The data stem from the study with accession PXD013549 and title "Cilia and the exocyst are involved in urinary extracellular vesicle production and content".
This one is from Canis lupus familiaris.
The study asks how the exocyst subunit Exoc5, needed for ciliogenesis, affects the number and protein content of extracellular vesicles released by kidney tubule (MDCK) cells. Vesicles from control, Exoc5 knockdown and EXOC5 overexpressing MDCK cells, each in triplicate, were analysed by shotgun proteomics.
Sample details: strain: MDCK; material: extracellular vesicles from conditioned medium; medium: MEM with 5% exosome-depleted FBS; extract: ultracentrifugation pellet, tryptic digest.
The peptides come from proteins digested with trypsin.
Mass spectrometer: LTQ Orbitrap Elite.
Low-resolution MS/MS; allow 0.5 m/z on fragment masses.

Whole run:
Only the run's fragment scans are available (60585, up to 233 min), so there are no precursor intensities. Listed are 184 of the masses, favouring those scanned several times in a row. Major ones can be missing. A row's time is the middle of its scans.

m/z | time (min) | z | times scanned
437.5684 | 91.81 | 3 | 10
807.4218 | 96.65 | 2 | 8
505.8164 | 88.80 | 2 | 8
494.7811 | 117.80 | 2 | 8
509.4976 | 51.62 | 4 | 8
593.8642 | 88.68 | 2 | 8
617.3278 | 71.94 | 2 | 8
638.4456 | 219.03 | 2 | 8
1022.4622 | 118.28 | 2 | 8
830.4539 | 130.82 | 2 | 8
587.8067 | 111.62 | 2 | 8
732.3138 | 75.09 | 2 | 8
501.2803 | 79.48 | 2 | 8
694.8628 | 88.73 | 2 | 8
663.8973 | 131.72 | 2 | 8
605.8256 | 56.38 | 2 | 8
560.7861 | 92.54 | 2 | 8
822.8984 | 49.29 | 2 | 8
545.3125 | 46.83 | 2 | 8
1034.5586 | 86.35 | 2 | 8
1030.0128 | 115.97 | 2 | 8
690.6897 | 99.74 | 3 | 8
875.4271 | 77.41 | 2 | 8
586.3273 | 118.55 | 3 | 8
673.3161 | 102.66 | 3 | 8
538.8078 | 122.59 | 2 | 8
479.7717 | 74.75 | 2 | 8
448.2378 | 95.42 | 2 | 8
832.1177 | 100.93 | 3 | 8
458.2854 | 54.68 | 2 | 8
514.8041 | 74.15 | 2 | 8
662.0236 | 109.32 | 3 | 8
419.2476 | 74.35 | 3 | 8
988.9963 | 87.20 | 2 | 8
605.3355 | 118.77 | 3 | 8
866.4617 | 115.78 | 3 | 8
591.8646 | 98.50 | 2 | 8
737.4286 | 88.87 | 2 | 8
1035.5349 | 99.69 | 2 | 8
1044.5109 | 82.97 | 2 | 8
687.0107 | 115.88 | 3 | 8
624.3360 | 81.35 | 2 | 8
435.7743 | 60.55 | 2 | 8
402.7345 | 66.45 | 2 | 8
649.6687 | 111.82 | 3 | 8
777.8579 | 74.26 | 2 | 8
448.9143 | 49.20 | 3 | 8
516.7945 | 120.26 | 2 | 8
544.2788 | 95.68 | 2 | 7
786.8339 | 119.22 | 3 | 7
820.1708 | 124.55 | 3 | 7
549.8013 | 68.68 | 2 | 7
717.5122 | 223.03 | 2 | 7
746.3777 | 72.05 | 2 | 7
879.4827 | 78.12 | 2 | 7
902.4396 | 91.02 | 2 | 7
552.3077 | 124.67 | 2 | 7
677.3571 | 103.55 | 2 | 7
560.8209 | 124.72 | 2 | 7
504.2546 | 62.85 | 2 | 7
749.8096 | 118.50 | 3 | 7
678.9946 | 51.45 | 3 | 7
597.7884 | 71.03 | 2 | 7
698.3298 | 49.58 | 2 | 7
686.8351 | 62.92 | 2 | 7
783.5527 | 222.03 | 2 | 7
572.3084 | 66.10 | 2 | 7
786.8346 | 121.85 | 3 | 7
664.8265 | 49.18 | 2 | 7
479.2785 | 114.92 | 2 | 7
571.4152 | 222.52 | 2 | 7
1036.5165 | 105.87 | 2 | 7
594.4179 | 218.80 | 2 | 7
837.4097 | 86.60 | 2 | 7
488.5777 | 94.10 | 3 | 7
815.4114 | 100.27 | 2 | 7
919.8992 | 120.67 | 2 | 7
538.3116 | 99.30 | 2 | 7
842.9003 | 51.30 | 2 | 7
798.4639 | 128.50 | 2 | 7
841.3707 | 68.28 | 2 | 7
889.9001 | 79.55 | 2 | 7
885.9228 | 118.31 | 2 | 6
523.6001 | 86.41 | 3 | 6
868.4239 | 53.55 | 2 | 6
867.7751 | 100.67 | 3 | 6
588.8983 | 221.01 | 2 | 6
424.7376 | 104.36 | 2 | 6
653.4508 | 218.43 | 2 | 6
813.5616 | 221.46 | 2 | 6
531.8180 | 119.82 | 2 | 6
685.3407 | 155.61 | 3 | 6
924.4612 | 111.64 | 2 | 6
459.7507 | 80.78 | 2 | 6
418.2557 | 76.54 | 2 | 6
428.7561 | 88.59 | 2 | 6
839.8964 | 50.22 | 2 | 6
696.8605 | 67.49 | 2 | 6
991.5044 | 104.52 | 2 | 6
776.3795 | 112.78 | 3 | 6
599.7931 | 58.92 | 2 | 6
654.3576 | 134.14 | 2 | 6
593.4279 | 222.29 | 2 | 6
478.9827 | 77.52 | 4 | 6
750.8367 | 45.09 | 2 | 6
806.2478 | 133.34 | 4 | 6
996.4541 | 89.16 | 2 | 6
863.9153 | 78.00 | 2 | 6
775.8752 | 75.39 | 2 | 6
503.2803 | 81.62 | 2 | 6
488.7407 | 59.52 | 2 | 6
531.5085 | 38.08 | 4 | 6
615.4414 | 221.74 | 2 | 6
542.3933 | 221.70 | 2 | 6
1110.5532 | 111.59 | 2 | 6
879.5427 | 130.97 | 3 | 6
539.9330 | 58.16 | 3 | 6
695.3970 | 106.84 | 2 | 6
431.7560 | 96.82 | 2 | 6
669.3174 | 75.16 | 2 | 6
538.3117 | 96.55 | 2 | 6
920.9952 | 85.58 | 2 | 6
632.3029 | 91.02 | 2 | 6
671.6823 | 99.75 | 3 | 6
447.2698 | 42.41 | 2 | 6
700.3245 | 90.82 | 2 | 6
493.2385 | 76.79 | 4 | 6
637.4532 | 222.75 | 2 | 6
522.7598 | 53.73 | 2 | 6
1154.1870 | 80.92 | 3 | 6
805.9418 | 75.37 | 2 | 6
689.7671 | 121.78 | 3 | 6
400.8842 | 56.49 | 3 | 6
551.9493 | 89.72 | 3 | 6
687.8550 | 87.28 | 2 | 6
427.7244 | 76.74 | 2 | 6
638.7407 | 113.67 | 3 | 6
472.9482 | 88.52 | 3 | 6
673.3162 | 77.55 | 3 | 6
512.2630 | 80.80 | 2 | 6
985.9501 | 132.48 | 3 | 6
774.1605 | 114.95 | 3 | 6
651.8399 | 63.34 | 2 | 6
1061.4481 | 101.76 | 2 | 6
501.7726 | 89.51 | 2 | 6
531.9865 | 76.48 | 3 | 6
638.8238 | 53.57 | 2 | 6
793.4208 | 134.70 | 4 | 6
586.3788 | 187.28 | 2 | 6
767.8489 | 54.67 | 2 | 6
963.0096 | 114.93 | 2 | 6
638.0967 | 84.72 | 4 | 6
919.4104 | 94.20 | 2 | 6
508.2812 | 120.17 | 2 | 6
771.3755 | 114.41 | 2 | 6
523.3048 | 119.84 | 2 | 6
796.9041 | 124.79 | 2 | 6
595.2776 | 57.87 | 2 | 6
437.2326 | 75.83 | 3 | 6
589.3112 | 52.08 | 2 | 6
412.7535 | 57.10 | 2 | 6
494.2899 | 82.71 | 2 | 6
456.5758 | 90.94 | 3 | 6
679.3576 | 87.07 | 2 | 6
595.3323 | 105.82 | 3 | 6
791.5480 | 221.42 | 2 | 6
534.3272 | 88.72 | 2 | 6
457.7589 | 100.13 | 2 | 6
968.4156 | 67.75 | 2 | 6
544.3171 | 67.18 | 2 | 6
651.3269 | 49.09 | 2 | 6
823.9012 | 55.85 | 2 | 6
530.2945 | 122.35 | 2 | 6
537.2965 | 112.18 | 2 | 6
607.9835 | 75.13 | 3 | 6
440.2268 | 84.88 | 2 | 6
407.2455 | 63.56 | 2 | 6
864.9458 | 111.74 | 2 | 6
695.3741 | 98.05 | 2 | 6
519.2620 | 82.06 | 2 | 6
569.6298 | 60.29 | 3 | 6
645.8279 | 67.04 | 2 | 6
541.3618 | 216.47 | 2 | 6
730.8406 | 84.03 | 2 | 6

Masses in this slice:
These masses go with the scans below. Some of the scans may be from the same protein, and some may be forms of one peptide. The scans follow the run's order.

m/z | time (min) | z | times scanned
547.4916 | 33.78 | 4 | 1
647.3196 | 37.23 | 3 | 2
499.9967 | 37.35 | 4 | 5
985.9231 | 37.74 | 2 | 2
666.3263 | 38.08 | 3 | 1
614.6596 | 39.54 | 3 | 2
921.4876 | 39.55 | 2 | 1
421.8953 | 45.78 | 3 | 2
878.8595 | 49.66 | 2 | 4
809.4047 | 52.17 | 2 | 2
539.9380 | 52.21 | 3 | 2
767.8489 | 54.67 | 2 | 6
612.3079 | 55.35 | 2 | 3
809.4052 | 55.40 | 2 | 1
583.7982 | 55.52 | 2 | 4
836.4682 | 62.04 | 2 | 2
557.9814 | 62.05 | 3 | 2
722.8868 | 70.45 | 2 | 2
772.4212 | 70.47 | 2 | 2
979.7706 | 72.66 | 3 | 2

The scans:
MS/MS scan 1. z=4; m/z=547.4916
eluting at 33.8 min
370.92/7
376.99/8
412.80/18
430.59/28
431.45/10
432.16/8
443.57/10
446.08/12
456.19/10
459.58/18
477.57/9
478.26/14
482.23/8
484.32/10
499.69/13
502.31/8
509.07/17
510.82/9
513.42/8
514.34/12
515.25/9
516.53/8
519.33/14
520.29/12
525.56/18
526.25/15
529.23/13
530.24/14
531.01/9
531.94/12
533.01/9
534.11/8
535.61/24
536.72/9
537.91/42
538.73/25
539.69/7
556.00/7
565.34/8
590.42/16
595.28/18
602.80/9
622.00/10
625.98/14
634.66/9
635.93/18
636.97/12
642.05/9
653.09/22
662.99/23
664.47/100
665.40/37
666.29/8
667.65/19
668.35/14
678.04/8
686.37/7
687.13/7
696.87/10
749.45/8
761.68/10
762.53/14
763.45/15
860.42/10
Assigned peaks: none made
First choice: not identified

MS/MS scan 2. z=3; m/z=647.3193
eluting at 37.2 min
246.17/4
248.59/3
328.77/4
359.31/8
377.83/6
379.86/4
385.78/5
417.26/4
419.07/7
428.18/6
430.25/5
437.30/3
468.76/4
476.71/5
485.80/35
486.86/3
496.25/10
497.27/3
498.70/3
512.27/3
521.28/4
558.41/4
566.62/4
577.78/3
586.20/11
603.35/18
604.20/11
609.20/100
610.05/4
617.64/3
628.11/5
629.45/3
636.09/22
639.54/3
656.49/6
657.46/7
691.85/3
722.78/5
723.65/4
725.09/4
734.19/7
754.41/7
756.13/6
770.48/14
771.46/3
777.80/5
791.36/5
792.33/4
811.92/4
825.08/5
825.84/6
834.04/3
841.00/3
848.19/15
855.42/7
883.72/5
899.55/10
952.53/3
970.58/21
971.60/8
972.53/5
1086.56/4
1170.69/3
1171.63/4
Assigned peaks: y3+ +LAR at 359.31, y4+ +H at 496.25, y5+ +C(+57.02) at 656.49, y6+ +N at 770.48, y7+ +E at 899.55, y12++ at 691.85, y13++ +K at 756.13, y14++ +R at 834.04, y16+++ +GT at 609.20, b4+ at 430.25, b5+ +K at 558.41, b7+ +PV at 754.41, b8+ +T at 855.42, b11+ +DAE at 1170.69, b11++ at 586.20, b15++ at 848.19, b16++ +A at 883.72, y8++ or b9++ at 485.80, b9+ or y8+ at 970.58, y4+ M+1 at 497.27, y6+ M+1 at 771.46
First choice: DGTRKPVTDAENC(+57.02)HLAR - 99%

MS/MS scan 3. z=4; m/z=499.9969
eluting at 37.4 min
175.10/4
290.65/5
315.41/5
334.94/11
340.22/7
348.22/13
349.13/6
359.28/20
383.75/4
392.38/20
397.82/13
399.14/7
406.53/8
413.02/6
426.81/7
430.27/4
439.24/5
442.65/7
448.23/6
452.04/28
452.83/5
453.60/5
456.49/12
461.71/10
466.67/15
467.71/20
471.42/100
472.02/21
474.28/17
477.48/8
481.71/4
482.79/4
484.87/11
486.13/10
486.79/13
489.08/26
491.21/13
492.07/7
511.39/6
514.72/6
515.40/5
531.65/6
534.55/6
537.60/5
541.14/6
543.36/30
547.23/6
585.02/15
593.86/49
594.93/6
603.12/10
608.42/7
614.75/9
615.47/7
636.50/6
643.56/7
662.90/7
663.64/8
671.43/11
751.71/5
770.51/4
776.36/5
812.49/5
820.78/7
Assigned peaks: y1+ +R at 175.10, y3+ +LA at 359.28, y6+ +NC(+57.02)H at 770.51, y8++ +AE at 486.13, y9++ +D at 543.36, y10++ +T at 593.86, y12+++ +PV at 461.71, b5+ at 615.47, b11++ at 614.75, b12++ +N at 671.43
First choice: (+57.02)-DGTRKPVTDAENC(+57.02)HLAR - 35%; alternatively DGTRK(+57.02)PVTDAENC(+57.02)HLAR - 25%; alternatively D(+57.02)GTRKPVTDAENC(+57.02)HLAR - 5%
The fragments leave the site open.

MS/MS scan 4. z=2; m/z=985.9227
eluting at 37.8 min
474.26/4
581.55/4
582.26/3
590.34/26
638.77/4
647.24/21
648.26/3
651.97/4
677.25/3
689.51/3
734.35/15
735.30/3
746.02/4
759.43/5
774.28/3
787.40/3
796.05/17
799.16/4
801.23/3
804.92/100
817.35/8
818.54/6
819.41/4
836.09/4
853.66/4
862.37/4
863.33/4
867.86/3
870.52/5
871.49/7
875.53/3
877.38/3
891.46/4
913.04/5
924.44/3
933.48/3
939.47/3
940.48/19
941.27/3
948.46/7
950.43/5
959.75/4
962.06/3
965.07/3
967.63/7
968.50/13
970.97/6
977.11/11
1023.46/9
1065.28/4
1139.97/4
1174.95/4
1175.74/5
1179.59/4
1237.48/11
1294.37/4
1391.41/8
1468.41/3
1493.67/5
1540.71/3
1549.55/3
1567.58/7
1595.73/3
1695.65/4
Assigned peaks: y5+ at 590.34, y6+ +S at 677.25, y7+ +G at 734.35, y9+ +C(+57.02)E at 1023.46, y10+ +R at 1179.59, y11++ +N at 647.24, y14++ +SLN(+0.98) at 804.92, y15++ +D at 862.37, b8+ at 948.46, b10+ +C(+57.02)E at 1237.48, b11+ +G at 1294.37, b13+ +SS at 1468.41, b14+ +V at 1567.58, b15+ +Q at 1695.65, y14-H2O++ at 796.05, b7-H2O+ at 774.28, b14-H2O+ at 1549.55, precursor-H2O++ at 977.11, y7+ M+1 at 735.30
First choice: SC(+57.02)DSLN(+0.98)NRC(+57.02)EGSSVQTR - 75%; alternatively SC(+57.02)DSLNN(+0.98)RC(+57.02)EGSSVQTR - 25%
The fragments leave the site open.

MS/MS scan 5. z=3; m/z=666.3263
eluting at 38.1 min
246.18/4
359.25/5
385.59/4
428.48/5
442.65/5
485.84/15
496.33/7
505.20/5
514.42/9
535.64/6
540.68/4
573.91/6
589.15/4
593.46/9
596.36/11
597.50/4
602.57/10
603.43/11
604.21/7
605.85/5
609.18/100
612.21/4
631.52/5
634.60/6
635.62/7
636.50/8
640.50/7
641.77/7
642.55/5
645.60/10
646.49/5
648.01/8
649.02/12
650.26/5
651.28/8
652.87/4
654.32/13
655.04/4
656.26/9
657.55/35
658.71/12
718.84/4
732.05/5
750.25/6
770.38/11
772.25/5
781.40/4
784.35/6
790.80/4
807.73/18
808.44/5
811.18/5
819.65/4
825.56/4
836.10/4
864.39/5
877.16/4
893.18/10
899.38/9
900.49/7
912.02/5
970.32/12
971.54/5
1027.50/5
Assigned peaks: y3+ +LAR at 359.25, y4+ +H at 496.33, y5+ +C(+57.02) at 656.26, y6+ +N at 770.38, y7+ +E at 899.38, y8+ +A at 970.32, y8++ at 485.84, y13++ at 784.35, y15+++ +TR at 609.18, b9+ at 1027.50, b9++ at 514.42, b16++ at 912.02
First choice: DGTRKPVTD(+57.02)AENC(+57.02)HLAR - 20%; alternatively DGTRK(+57.02)PVTDAENC(+57.02)HLAR - 20%; alternatively (+57.02)-DGTRKPVTDAENC(+57.02)HLAR - 20%; alternatively DGTRKPVTDAE(+57.02)NC(+57.02)HLAR - 5%
The fragments leave the site open.

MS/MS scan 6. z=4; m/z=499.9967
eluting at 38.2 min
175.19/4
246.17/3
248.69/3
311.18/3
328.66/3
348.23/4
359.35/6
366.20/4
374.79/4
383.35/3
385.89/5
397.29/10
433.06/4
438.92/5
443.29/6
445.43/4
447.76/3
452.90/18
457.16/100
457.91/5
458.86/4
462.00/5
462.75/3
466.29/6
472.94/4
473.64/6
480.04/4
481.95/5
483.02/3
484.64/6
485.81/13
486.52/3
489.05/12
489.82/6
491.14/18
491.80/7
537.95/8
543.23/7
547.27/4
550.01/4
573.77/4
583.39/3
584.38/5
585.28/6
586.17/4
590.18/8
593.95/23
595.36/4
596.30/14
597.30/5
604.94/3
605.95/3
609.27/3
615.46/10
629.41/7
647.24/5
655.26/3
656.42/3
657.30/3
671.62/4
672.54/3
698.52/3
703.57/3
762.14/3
Assigned peaks: y1+ +R at 175.19, y2+ +A at 246.17, y3+ +L at 359.35, y8++ at 485.81, y10++ +TD at 593.95, y15+++ at 590.18, b5+ at 615.46, b8++ +PVT at 457.16, b7-H2O++ at 397.29
First choice: (+57.02)-DGTRKPVTDAENC(+57.02)HLAR - 60%; alternatively DGTRK(+57.02)PVTDAENC(+57.02)HLAR - 5%
The fragments leave the site open.

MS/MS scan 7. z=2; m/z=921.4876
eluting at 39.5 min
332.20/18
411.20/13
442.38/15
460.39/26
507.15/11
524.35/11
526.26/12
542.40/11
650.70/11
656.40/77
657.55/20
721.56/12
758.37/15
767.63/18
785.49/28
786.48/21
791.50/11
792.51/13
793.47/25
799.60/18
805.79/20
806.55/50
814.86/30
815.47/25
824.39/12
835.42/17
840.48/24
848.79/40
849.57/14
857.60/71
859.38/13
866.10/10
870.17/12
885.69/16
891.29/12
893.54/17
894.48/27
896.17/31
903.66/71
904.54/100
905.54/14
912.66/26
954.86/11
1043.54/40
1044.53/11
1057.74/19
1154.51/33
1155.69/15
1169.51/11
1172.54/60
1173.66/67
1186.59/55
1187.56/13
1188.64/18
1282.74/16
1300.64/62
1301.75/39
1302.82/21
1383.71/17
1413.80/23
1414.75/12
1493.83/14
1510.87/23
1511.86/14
Assigned peaks: y3+ +GQK at 332.20, y4+ +K at 460.39, y6+ +PV at 656.40, y7+ +E at 785.49, y9+ +EE at 1043.54, y10+ +E at 1172.54, y11+ +K at 1300.64, y12+ +L at 1413.80, y14++ +NT at 814.86, b7+ at 799.60, b10+ +EEE at 1186.59, b13+ +PVK at 1510.87, b15++ +GQ at 848.79, y4-H2O+ at 442.38, y11-H2O+ at 1282.74, b4-H2O+ at 411.20, b5-H2O+ at 524.35, b10-NH3+ at 1169.51, b13-NH3+ at 1493.83, b5+ or y5-NH3+ at 542.40, precursor-H2O++ at 912.66, y6+ M+1 at 657.55, y9+ M+1 at 1044.53, b10+ M+1 at 1187.56, y11+ M+1 at 1301.75, y12+ M+1 at 1414.75, b13+ M+1 at 1511.86
First choice: NVNTLKEEEEPVKGQK - 99%

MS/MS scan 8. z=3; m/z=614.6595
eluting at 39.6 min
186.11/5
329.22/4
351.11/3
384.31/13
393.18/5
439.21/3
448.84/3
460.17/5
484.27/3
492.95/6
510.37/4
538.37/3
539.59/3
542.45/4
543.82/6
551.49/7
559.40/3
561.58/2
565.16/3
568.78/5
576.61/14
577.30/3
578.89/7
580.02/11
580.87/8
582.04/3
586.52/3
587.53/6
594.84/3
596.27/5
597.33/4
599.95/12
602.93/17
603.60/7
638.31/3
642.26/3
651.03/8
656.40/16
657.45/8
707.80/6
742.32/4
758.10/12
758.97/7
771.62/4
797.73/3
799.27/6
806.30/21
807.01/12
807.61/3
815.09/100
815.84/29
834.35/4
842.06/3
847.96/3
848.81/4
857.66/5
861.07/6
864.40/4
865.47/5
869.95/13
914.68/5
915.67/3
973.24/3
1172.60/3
The same neutral mass as scan 7, at another charge and at about the same time. Recurring here: scan 7's y4+, y6+, y10+ and y14++.
Assigned peaks: y4+ at 460.17, y5+ +V at 559.40, y6+ +P at 656.40, y8+ +EE at 914.68, y10+ +EE at 1172.60, y11++ +K at 651.03, y13++ +TL at 758.10, y14++ +N at 815.09, y15+++ +V at 576.61, a2+ at 186.11, y14-H2O++ or y14-NH3++ at 806.30, y6+ M+1 at 657.45, y8+ M+1 at 915.67
First choice: NVNTLKEEEEPVKGQK - 99%

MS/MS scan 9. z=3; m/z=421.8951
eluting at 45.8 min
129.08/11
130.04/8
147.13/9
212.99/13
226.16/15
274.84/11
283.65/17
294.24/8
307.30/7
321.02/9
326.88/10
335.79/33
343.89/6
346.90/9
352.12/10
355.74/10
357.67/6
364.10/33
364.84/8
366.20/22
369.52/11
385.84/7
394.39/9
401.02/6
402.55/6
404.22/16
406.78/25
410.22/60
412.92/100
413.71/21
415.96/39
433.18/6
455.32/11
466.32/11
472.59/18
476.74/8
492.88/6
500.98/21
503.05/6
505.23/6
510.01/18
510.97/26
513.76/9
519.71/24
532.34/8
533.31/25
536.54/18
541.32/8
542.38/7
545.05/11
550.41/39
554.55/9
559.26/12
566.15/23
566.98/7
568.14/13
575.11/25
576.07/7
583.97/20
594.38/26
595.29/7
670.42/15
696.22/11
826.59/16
Assigned peaks: y4+ at 466.32, y9++ at 476.74, y10++ +S at 519.71, b1+ +(+57.02)-A at 129.08, b2+ +P at 226.16, precursor-H2O+++ at 415.96
First choice: (+57.02)-APSSSLTPPPPR - 20%; alternatively TLEQNKGKM(+15.99)AK - 10%
The evidence is split between these peptides.

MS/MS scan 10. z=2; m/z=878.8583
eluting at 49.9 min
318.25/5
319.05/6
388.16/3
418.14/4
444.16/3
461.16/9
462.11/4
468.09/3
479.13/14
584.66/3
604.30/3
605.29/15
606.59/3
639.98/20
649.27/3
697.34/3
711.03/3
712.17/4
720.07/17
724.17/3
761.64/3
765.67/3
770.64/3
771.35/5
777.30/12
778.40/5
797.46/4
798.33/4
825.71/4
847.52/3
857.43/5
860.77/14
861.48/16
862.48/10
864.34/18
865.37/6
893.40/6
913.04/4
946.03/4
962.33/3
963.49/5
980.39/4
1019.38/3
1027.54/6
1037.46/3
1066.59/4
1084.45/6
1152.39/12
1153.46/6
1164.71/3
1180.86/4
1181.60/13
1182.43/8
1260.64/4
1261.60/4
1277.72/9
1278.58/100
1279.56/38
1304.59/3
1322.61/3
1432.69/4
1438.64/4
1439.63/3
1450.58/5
Assigned peaks: y5+ at 605.29, y7+ +GN(+0.98) at 777.30, y8+ +S at 864.34, y9+ +Y at 1027.54, y10+ +G at 1084.45, y11+ +P at 1181.60, y12+ +P at 1278.58, y12++ at 639.98, y13+ +C(+57.02) at 1438.64, y13++ at 720.07, b3+ +C(+57.02)GT at 319.05, b4+ +C(+57.02) at 479.13, b8+ at 893.40, b9+ +S at 980.39, b10+ +G at 1037.46, b11+ +N(+0.98) at 1152.39, b13+ +GI at 1322.61, b14+ +Q at 1450.58, y3-NH3+ at 418.14, y12-H2O+ at 1260.64, y12-NH3+ at 1261.60, b4-H2O+ at 461.16, b7-H2O+ at 712.17, b9-H2O+ at 962.33, b10-H2O+ at 1019.38, b13-H2O+ at 1304.59, y7+ M+1 at 778.40, b11+ M+1 at 1153.46, y11+ M+1 at 1182.43, y12+ M+1 at 1279.56, y13+ M+1 at 1439.63
First choice: C(+57.02)GTC(+57.02)PPGYSGN(+0.98)GIQC(+57.02)K - 98%

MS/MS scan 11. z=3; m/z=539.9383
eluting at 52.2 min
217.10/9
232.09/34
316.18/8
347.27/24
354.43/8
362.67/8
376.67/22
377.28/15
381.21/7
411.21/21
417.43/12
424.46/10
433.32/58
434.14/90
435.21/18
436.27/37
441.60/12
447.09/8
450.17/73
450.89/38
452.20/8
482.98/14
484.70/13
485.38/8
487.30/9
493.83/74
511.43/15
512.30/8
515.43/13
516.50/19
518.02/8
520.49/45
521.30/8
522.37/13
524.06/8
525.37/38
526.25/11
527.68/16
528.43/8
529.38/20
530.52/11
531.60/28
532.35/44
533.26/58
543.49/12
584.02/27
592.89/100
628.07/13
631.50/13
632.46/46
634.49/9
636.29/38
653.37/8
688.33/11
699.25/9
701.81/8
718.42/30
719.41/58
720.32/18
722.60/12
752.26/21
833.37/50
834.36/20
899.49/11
Assigned peaks: y2+ +GR at 232.09, y3+ +N(+0.98) at 347.27, y4+ +S at 434.14, y5+ +V at 533.26, y6+ +V at 632.46, y7+ +S at 719.41, y13++ at 688.33, b3+ +KDH at 381.21, b5+ +SG at 525.37, b6+ +Q at 653.37, b7+ +V at 752.26, b7++ at 376.67, b8+ +F at 899.49, b9++ +S at 493.83, b10++ +V at 543.49, b11++ +V at 592.89, b12++ +S at 636.29, b14++ +N(+0.98)G at 722.60, b8++ or b4-H2O+ at 450.17, y4+ M+1 at 435.21, b5+ M+1 at 526.25, y7+ M+1 at 720.32
First choice: KDHSGQVFSVVSN(+0.98)GR - 98%

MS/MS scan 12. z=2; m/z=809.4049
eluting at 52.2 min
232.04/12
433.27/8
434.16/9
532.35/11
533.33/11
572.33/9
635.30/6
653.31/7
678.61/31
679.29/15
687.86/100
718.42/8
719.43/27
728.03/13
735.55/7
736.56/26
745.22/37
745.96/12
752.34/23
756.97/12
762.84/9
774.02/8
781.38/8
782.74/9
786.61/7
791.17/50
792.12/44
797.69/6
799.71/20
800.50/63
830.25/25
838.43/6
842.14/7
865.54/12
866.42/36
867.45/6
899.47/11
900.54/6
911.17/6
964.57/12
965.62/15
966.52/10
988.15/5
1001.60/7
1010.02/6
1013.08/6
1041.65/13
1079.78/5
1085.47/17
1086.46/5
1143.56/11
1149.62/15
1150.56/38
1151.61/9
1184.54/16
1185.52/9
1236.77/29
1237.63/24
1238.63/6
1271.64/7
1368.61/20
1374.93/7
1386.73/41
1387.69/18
Same neutral mass as scan 11, in a different charge state and at about the same time. The peaks in common include scan 11's b6+, b7+, b8+, y2+, y4+, y5+, y7+ and y13++.
Assigned peaks: y2+ +GR at 232.04, y4+ +SN(+0.98) at 434.16, y5+ +V at 533.33, y7+ +SV at 719.43, y8+ +F at 866.42, y9+ +V at 965.62, y11+ +GQ at 1150.56, y12+ +S at 1237.63, y13++ +H at 687.86, y14++ +D at 745.22, b6+ at 653.31, b7+ +V at 752.34, b8+ +F at 899.47, b10+ +SV at 1085.47, b11+ +V at 1184.54, b12+ +S at 1271.64, b13+ +N(+0.98) at 1386.73, y14-H2O++ at 736.56, b6-H2O+ at 635.30, b13-H2O+ at 1368.61, precursor-H2O++ at 800.50, y8+ M+1 at 867.45, b8+ M+1 at 900.54, y9+ M+1 at 966.52, b10+ M+1 at 1086.46, y11+ M+1 at 1151.61, b11+ M+1 at 1185.52, y12+ M+1 at 1238.63, b13+ M+1 at 1387.69
First choice: KDHSGQVFSVVSN(+0.98)GR - 99%

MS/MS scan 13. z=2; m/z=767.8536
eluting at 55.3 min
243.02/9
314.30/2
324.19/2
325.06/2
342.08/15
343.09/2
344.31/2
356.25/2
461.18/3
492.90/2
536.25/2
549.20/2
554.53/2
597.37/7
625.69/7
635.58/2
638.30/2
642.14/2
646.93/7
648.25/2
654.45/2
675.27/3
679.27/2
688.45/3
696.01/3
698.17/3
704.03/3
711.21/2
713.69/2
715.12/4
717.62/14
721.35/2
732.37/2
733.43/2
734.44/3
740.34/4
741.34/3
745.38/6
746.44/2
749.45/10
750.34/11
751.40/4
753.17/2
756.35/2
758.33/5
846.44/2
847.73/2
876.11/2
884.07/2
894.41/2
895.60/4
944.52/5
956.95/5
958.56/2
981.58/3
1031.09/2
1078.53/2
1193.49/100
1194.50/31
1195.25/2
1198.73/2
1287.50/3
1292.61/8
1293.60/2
Assigned peaks: y4+ at 461.18, y6+ +C(+57.02)I at 734.44, y7+ +C(+57.02) at 894.41, y10+ +PDS at 1193.49, y10++ at 597.37, y11+ +V at 1292.61, y11++ at 646.93, b2+ +(+57.02)-GQ at 243.02, b3+ +V at 342.08, b11+ at 1287.50, y9-H2O+ at 1078.53, b3-NH3+ at 325.06, y10+ M+1 at 1194.50, y11+ M+1 at 1293.60
First choice: (+57.02)-GQVPDSC(+57.02)C(+57.02)INVTK - 80%

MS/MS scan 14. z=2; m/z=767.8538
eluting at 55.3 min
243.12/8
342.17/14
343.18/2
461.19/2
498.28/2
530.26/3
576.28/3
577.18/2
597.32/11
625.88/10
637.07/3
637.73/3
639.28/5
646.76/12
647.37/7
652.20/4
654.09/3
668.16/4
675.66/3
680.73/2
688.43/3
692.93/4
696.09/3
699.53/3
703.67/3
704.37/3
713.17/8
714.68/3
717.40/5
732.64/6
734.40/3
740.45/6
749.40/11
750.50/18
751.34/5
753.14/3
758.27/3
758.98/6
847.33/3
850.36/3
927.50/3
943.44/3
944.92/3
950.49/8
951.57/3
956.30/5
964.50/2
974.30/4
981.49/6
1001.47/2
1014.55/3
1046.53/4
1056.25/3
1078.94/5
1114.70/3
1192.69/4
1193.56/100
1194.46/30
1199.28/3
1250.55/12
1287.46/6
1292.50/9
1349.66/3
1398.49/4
Assigned peaks: y4+ at 461.19, y6+ +C(+57.02)I at 734.40, y8+ +SC(+57.02) at 981.49, y10+ +PD at 1193.56, y10++ at 597.32, y11+ +V at 1292.50, y11++ at 646.76, b2+ +(+57.02)-GQ at 243.12, b3+ +V at 342.17, b11+ at 1287.46, y6-NH3+ at 717.40, y8-NH3+ at 964.50, b8-H2O+ at 943.44, precursor-H2O++ at 758.98, y10+ M+1 at 1194.46
First choice: (+57.02)-GQVPDSC(+57.02)C(+57.02)INVTK - 40%

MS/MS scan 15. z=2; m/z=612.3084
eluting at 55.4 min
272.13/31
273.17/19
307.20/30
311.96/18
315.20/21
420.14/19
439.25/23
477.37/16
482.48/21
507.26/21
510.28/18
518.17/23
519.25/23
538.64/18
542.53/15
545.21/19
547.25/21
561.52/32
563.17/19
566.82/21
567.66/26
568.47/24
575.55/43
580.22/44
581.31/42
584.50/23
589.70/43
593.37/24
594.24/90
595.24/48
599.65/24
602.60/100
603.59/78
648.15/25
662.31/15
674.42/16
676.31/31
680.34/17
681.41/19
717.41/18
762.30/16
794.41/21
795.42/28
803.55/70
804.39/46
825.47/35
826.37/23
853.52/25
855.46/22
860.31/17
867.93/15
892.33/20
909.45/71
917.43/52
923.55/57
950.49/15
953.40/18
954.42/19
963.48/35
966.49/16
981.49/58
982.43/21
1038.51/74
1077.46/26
Assigned peaks: y2+ +C(+57.02)K at 307.20, y3+ +L at 420.14, y4+ +V at 519.25, y6+ +FE at 795.42, y7+ +N at 909.45, y8+ +E at 1038.51, b2+ +(+57.02)-KE at 315.20, b7+ at 917.43, b8+ +C(+57.02) at 1077.46
First choice: (+57.02)-KENFEVLC(+57.02)K - 50%; alternatively K(+57.02)ENFEVLC(+57.02)K - 40%
The fragments leave the site open.

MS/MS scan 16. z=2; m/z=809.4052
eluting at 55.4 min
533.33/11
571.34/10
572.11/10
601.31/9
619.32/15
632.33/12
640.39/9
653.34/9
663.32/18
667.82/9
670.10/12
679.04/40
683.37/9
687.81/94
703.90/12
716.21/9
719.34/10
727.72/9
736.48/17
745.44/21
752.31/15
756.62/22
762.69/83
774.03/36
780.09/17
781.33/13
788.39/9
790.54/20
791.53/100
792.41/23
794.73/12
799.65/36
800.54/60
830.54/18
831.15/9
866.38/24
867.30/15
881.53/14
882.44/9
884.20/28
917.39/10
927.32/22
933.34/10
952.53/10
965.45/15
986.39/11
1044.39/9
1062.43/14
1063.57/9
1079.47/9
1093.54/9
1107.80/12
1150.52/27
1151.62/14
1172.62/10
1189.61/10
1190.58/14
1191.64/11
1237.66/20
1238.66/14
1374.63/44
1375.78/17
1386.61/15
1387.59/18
The same precursor as scan 12, but 3 min later. Shared peaks include scan 12's y5+, y7+, y8+, y9+, y11+, y12+, y13++ and y14++.
Assigned peaks: y5+ at 533.33, y6+ +V at 632.33, y7+ +S at 719.34, y8+ +F at 866.38, y9+ +V at 965.45, y10+ +Q at 1093.54, y11+ +G at 1150.52, y12+ +S at 1237.66, y12++ at 619.32, y13+ +H at 1374.63, y13++ at 687.81, y14++ +D at 745.44, b6+ at 653.34, b7+ +V at 752.31, b9+ +FS at 986.39, b13+ at 1386.61, y13-H2O++ at 679.04, precursor-H2O++ at 800.54, y8+ M+1 at 867.30, y11+ M+1 at 1151.62, y12+ M+1 at 1238.66, y13+ M+1 at 1375.78
First choice: KDHSGQVFSVVSN(+0.98)GR - 95%

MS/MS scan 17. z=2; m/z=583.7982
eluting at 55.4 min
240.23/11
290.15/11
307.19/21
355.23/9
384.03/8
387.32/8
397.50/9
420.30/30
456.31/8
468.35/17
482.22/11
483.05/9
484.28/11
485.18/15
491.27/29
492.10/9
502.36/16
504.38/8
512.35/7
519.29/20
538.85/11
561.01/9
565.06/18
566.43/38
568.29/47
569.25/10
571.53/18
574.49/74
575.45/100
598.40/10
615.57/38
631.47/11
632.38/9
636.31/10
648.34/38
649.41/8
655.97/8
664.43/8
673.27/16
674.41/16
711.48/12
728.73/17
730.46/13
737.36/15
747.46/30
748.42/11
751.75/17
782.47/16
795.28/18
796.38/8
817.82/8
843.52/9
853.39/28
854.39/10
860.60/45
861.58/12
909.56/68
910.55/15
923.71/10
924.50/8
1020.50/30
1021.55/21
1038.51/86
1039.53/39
Assigned peaks: y2+ +C(+57.02)K at 307.19, y3+ +L at 420.30, y5+ +EV at 648.34, y7+ +NF at 909.56, y8+ +E at 1038.51, b6+ at 747.46, b7+ +L at 860.60, b8+ +C(+57.02) at 1020.50, y2-NH3+ at 290.15, b2-H2O+ at 240.23, b3-NH3+ at 355.23, b6-NH3+ at 730.46, b7-NH3+ at 843.52, a4+ at 491.27, y4+ or b4+ at 519.29, precursor-H2O++ at 574.49, y5+ M+1 at 649.41, b6+ M+1 at 748.42, b7+ M+1 at 861.58, y7+ M+1 at 910.55, y8+ M+1 at 1039.53
First choice: KENFEVLC(+57.02)K - 99%

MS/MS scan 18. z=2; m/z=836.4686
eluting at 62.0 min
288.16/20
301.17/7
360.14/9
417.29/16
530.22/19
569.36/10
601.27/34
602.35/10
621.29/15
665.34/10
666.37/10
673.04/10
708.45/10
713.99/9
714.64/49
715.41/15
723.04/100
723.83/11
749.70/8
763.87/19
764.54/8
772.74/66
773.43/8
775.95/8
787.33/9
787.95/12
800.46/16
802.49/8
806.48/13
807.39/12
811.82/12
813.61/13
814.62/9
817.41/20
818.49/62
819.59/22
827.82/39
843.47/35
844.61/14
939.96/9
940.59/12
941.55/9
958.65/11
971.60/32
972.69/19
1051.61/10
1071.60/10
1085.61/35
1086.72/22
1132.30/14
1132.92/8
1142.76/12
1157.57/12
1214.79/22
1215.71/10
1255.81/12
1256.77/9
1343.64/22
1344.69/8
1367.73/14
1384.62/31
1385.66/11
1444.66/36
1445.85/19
Assigned peaks: y2+ +LR at 288.16, y3+ +E at 417.29, y4+ +I at 530.22, y5+ +A at 601.27, y6+ +L at 714.64, y7+ +E at 843.47, y8+ +K at 971.60, y9+ +N at 1085.61, y10+ +E at 1214.79, y11+ +E at 1343.64, y12+ +T at 1444.66, y12++ at 723.04, y13++ +V at 772.74, b8+ at 958.65, b9+ +L at 1071.60, b10+ +A at 1142.76, b11+ +I at 1255.81, b12+ +E at 1384.62, b13++ +L at 749.70, b5-H2O+ at 569.36, b12-NH3+ at 1367.73, a3+ at 301.17, precursor-H2O++ at 827.82, y5+ M+1 at 602.35, y7+ M+1 at 844.61, y8+ M+1 at 972.69, y9+ M+1 at 1086.72, y10+ M+1 at 1215.71, b11+ M+1 at 1256.77, y11+ M+1 at 1344.69, b12+ M+1 at 1385.66, y12+ M+1 at 1445.85
First choice: KVTEENKELAIELR - 99%

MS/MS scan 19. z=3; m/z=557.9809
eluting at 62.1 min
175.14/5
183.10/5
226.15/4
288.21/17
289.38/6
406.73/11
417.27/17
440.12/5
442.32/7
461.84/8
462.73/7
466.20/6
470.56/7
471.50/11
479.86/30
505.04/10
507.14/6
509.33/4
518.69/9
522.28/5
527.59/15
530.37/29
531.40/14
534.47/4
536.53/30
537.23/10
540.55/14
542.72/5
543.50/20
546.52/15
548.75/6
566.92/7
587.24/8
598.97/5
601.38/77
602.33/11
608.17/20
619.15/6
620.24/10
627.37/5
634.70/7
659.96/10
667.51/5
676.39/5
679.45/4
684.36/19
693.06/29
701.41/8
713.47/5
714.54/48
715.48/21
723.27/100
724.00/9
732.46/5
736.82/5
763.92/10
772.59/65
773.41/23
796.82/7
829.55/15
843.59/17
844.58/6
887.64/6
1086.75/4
Same neutral mass as scan 18, in a different charge state and at about the same time. The peaks in common include that scan's y2+, y3+, y4+, y5+, y6+, y7+, y12++ and y13++.
Assigned peaks: y1+ +R at 175.14, y2+ +L at 288.21, y3+ +E at 417.27, y4+ +I at 530.37, y5+ +A at 601.38, y6+ +L at 714.54, y7+ +E at 843.59, y9++ +NK at 543.50, y10++ +E at 608.17, y12++ +TE at 723.27, y13++ +V at 772.59, b5+ at 587.24, b6+ +N at 701.41, b7+ +K at 829.55, b8++ +E at 479.86, b9++ +L at 536.53, b12++ +AIE at 693.06, y9-H2O++ at 534.47, y10-H2O++ at 598.97, y4+ M+1 at 531.40, y5+ M+1 at 602.33, y6+ M+1 at 715.48, y7+ M+1 at 844.58
First choice: KVTEENKELAIELR - 99%

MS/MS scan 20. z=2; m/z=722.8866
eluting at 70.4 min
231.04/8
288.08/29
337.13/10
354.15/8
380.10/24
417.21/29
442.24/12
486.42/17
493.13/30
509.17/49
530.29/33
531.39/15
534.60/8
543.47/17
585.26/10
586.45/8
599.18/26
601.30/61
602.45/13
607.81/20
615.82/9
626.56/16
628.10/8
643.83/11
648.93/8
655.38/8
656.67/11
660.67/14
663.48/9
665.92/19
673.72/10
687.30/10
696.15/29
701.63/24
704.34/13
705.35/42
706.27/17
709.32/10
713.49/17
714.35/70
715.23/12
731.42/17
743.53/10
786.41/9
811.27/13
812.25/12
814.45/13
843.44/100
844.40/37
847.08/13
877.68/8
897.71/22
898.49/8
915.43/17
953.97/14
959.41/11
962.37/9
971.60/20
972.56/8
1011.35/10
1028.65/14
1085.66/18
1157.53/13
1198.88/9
Compared with scan 19, this peptide measures about 227.16 Da lighter. Shared peaks include that scan's y2+, y3+, y4+, y5+, y7+, y9++ and y10++.
Assigned peaks: y2+ +LR at 288.08, y3+ +E at 417.21, y4+ +I at 530.29, y5+ +A at 601.30, y7+ +EL at 843.44, y8+ +K at 971.60, y8++ at 486.42, y9+ +N at 1085.66, y9++ at 543.47, y10++ +E at 607.81, b2+ +TE at 231.04, b6+ at 731.42, b8+ +LA at 915.43, b10+ +IE at 1157.53, b5-NH3+ at 585.26, y4+ M+1 at 531.39, y5+ M+1 at 602.45, y8+ M+1 at 972.56
First choice: TEENKELAIELR - 99%

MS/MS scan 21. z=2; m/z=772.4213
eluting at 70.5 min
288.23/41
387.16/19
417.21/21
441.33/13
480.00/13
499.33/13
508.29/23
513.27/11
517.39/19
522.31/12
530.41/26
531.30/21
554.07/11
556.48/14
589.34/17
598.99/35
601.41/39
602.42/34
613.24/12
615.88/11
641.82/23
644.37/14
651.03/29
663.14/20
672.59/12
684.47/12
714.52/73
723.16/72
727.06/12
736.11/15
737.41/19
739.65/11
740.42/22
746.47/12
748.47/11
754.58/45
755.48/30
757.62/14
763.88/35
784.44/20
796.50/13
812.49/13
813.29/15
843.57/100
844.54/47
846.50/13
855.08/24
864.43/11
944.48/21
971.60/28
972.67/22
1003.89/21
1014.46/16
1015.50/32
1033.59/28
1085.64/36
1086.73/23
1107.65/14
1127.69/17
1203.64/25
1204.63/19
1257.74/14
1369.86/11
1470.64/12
Compared with scan 20, this peptide measures about 99.07 Da heavier. Recurring here: scan 20's y2+, y3+, y4+, y5+, y7+, y8+ and y9+. Moved by the same mass: scan 20's b8+ to 1014.46 (b9+ here).
Assigned peaks: y2+ +LR at 288.23, y3+ +E at 417.21, y4+ +I at 530.41, y5+ +A at 601.41, y6+ +L at 714.52, y7+ +E at 843.57, y8+ +K at 971.60, y9+ +N at 1085.64, y11++ +EE at 672.59, y12++ +T at 723.16, b9+ at 1014.46, b10+ +I at 1127.69, b12+ +EL at 1369.86, y10-H2O++ at 598.99, b4-H2O+ at 441.33, b7-H2O+ at 812.49, precursor-H2O++ at 763.88, y7+ M+1 at 844.54, y8+ M+1 at 972.67, y9+ M+1 at 1086.73
First choice: VTEENKELAIELR - 99%

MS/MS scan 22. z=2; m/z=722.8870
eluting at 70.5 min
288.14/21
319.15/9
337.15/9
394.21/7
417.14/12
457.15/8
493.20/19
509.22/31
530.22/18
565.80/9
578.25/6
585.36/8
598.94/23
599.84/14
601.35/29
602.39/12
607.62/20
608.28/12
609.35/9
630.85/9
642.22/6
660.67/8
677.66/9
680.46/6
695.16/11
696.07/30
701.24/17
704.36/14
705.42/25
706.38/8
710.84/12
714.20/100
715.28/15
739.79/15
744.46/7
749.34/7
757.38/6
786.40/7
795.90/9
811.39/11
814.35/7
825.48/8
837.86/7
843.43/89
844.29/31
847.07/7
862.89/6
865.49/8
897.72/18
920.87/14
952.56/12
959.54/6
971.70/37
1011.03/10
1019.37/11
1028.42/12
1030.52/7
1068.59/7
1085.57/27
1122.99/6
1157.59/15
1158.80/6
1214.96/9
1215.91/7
Same precursor as scan 20 and at about the same time. Shared peaks include scan 20's b10+, y2+, y3+, y4+, y5+, y7+, y8+ and y9+.
Assigned peaks: y2+ +LR at 288.14, y3+ +E at 417.14, y4+ +I at 530.22, y5+ +A at 601.35, y7+ +EL at 843.43, y8+ +K at 971.70, y9+ +N at 1085.57, b9+ at 1028.42, b10+ +E at 1157.59, y7-H2O+ at 825.48, y9-NH3+ at 1068.59, b4-NH3+ at 457.15, b5-NH3+ at 585.36
First choice: TEENKELAIELR - 99%

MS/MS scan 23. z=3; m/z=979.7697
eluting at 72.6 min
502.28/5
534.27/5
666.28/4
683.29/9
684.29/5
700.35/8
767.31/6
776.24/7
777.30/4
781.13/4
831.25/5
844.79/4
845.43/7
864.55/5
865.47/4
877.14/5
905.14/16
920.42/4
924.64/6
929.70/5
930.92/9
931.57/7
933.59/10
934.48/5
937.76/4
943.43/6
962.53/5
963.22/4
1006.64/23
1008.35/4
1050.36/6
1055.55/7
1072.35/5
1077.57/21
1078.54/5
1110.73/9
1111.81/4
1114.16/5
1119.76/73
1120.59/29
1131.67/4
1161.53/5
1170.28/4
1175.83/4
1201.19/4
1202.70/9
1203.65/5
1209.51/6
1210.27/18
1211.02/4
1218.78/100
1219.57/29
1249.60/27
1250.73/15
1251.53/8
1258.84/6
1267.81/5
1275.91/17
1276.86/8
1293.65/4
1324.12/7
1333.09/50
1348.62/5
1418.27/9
Assigned peaks: y4+ at 534.27, y8+ at 1006.64, y9+ +A at 1077.57, y11+ +GD at 1249.60, y12+ +V at 1348.62, y16++ at 905.14, y17++ +G at 933.59, y20++ +PQF at 1119.76, y21++ +T at 1170.28, y22++ +P at 1218.78, y23++ +N at 1275.91, b4+ at 502.28, b6+ +PT at 700.35, b17++ at 930.92, b22++ at 1202.70, y20-H2O++ at 1110.73, b6-NH3+ at 683.29, b9-NH3+ at 1055.55, b6-NH3+ M+1 at 684.29, y9+ M+1 at 1078.54, y11+ M+1 at 1250.73
First choice: LC(+57.02)NNPTPQFGGKDC(+57.02)VGDATENQIC(+57.02)NK - 99%

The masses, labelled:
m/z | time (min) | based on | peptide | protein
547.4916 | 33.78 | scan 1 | unknown | -
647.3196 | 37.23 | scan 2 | DGTRKPVTDAENC(+57.02)HLAR | TF of Bos taurus, a contaminant
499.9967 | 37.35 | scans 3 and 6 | (+57.02)-DGTRKPVTDAENC(+57.02)HLAR (uncertain) | TF of Bos taurus, a contaminant, if the peptide is right
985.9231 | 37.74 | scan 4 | SC(+57.02)DSLN(+0.98)NRC(+57.02)EGSSVQTR (site uncertain) | THBS1
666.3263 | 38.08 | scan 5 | DGTRKPVTD(+57.02)AENC(+57.02)HLAR (only a guess) | TF of Bos taurus, a contaminant, if the peptide is right
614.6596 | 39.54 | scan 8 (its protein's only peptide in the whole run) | NVNTLKEEEEPVKGQK | ABCC2 (rests on one peptide)
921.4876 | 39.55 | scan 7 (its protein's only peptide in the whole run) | NVNTLKEEEEPVKGQK | ABCC2 (rests on one peptide)
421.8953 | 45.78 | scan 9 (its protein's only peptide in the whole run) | (+57.02)-APSSSLTPPPPR (only a guess) | GDP-mannose 4,6 dehydratase (A0A8C0Z137), if the peptide is right (rests on one peptide)
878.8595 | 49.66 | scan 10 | C(+57.02)GTC(+57.02)PPGYSGN(+0.98)GIQC(+57.02)K | THBS1
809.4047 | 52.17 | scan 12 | KDHSGQVFSVVSN(+0.98)GR | THBS1
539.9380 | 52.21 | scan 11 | KDHSGQVFSVVSN(+0.98)GR | THBS1
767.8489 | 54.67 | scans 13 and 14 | (+57.02)-GQVPDSC(+57.02)C(+57.02)INVTK (uncertain) | CD63, if the peptide is right
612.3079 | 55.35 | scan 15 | (+57.02)-KENFEVLC(+57.02)K (site uncertain) | TF of Bos taurus, a contaminant
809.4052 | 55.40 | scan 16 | KDHSGQVFSVVSN(+0.98)GR | THBS1
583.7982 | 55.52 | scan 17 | KENFEVLC(+57.02)K | TF of Bos taurus, a contaminant
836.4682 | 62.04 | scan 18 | KVTEENKELAIELR | THBS1
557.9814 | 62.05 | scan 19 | KVTEENKELAIELR | THBS1
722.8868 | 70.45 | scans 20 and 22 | TEENKELAIELR | THBS1
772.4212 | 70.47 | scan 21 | VTEENKELAIELR | THBS1
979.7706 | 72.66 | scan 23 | LC(+57.02)NNPTPQFGGKDC(+57.02)VGDATENQIC(+57.02)NK | THBS1

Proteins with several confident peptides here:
- Scans 2, 15 and 17: 2 peptides of Serotransferrin (TF, Q29443, Bos taurus), a common contaminant. These scans cover residues 582-607 of its 704 residues. Scans 3, 5 and 6 may belong here too.
- Scans 4, 10, 11, 12, 16, 18, 19, 20, 21, 22 and 23: 7 peptides of Thrombospondin-1 (THBS1, A0A8I3PPU8). These scans cover residues 398-412, 588-601, 693-709, 806-831 and 860-875 of its 1458 residues.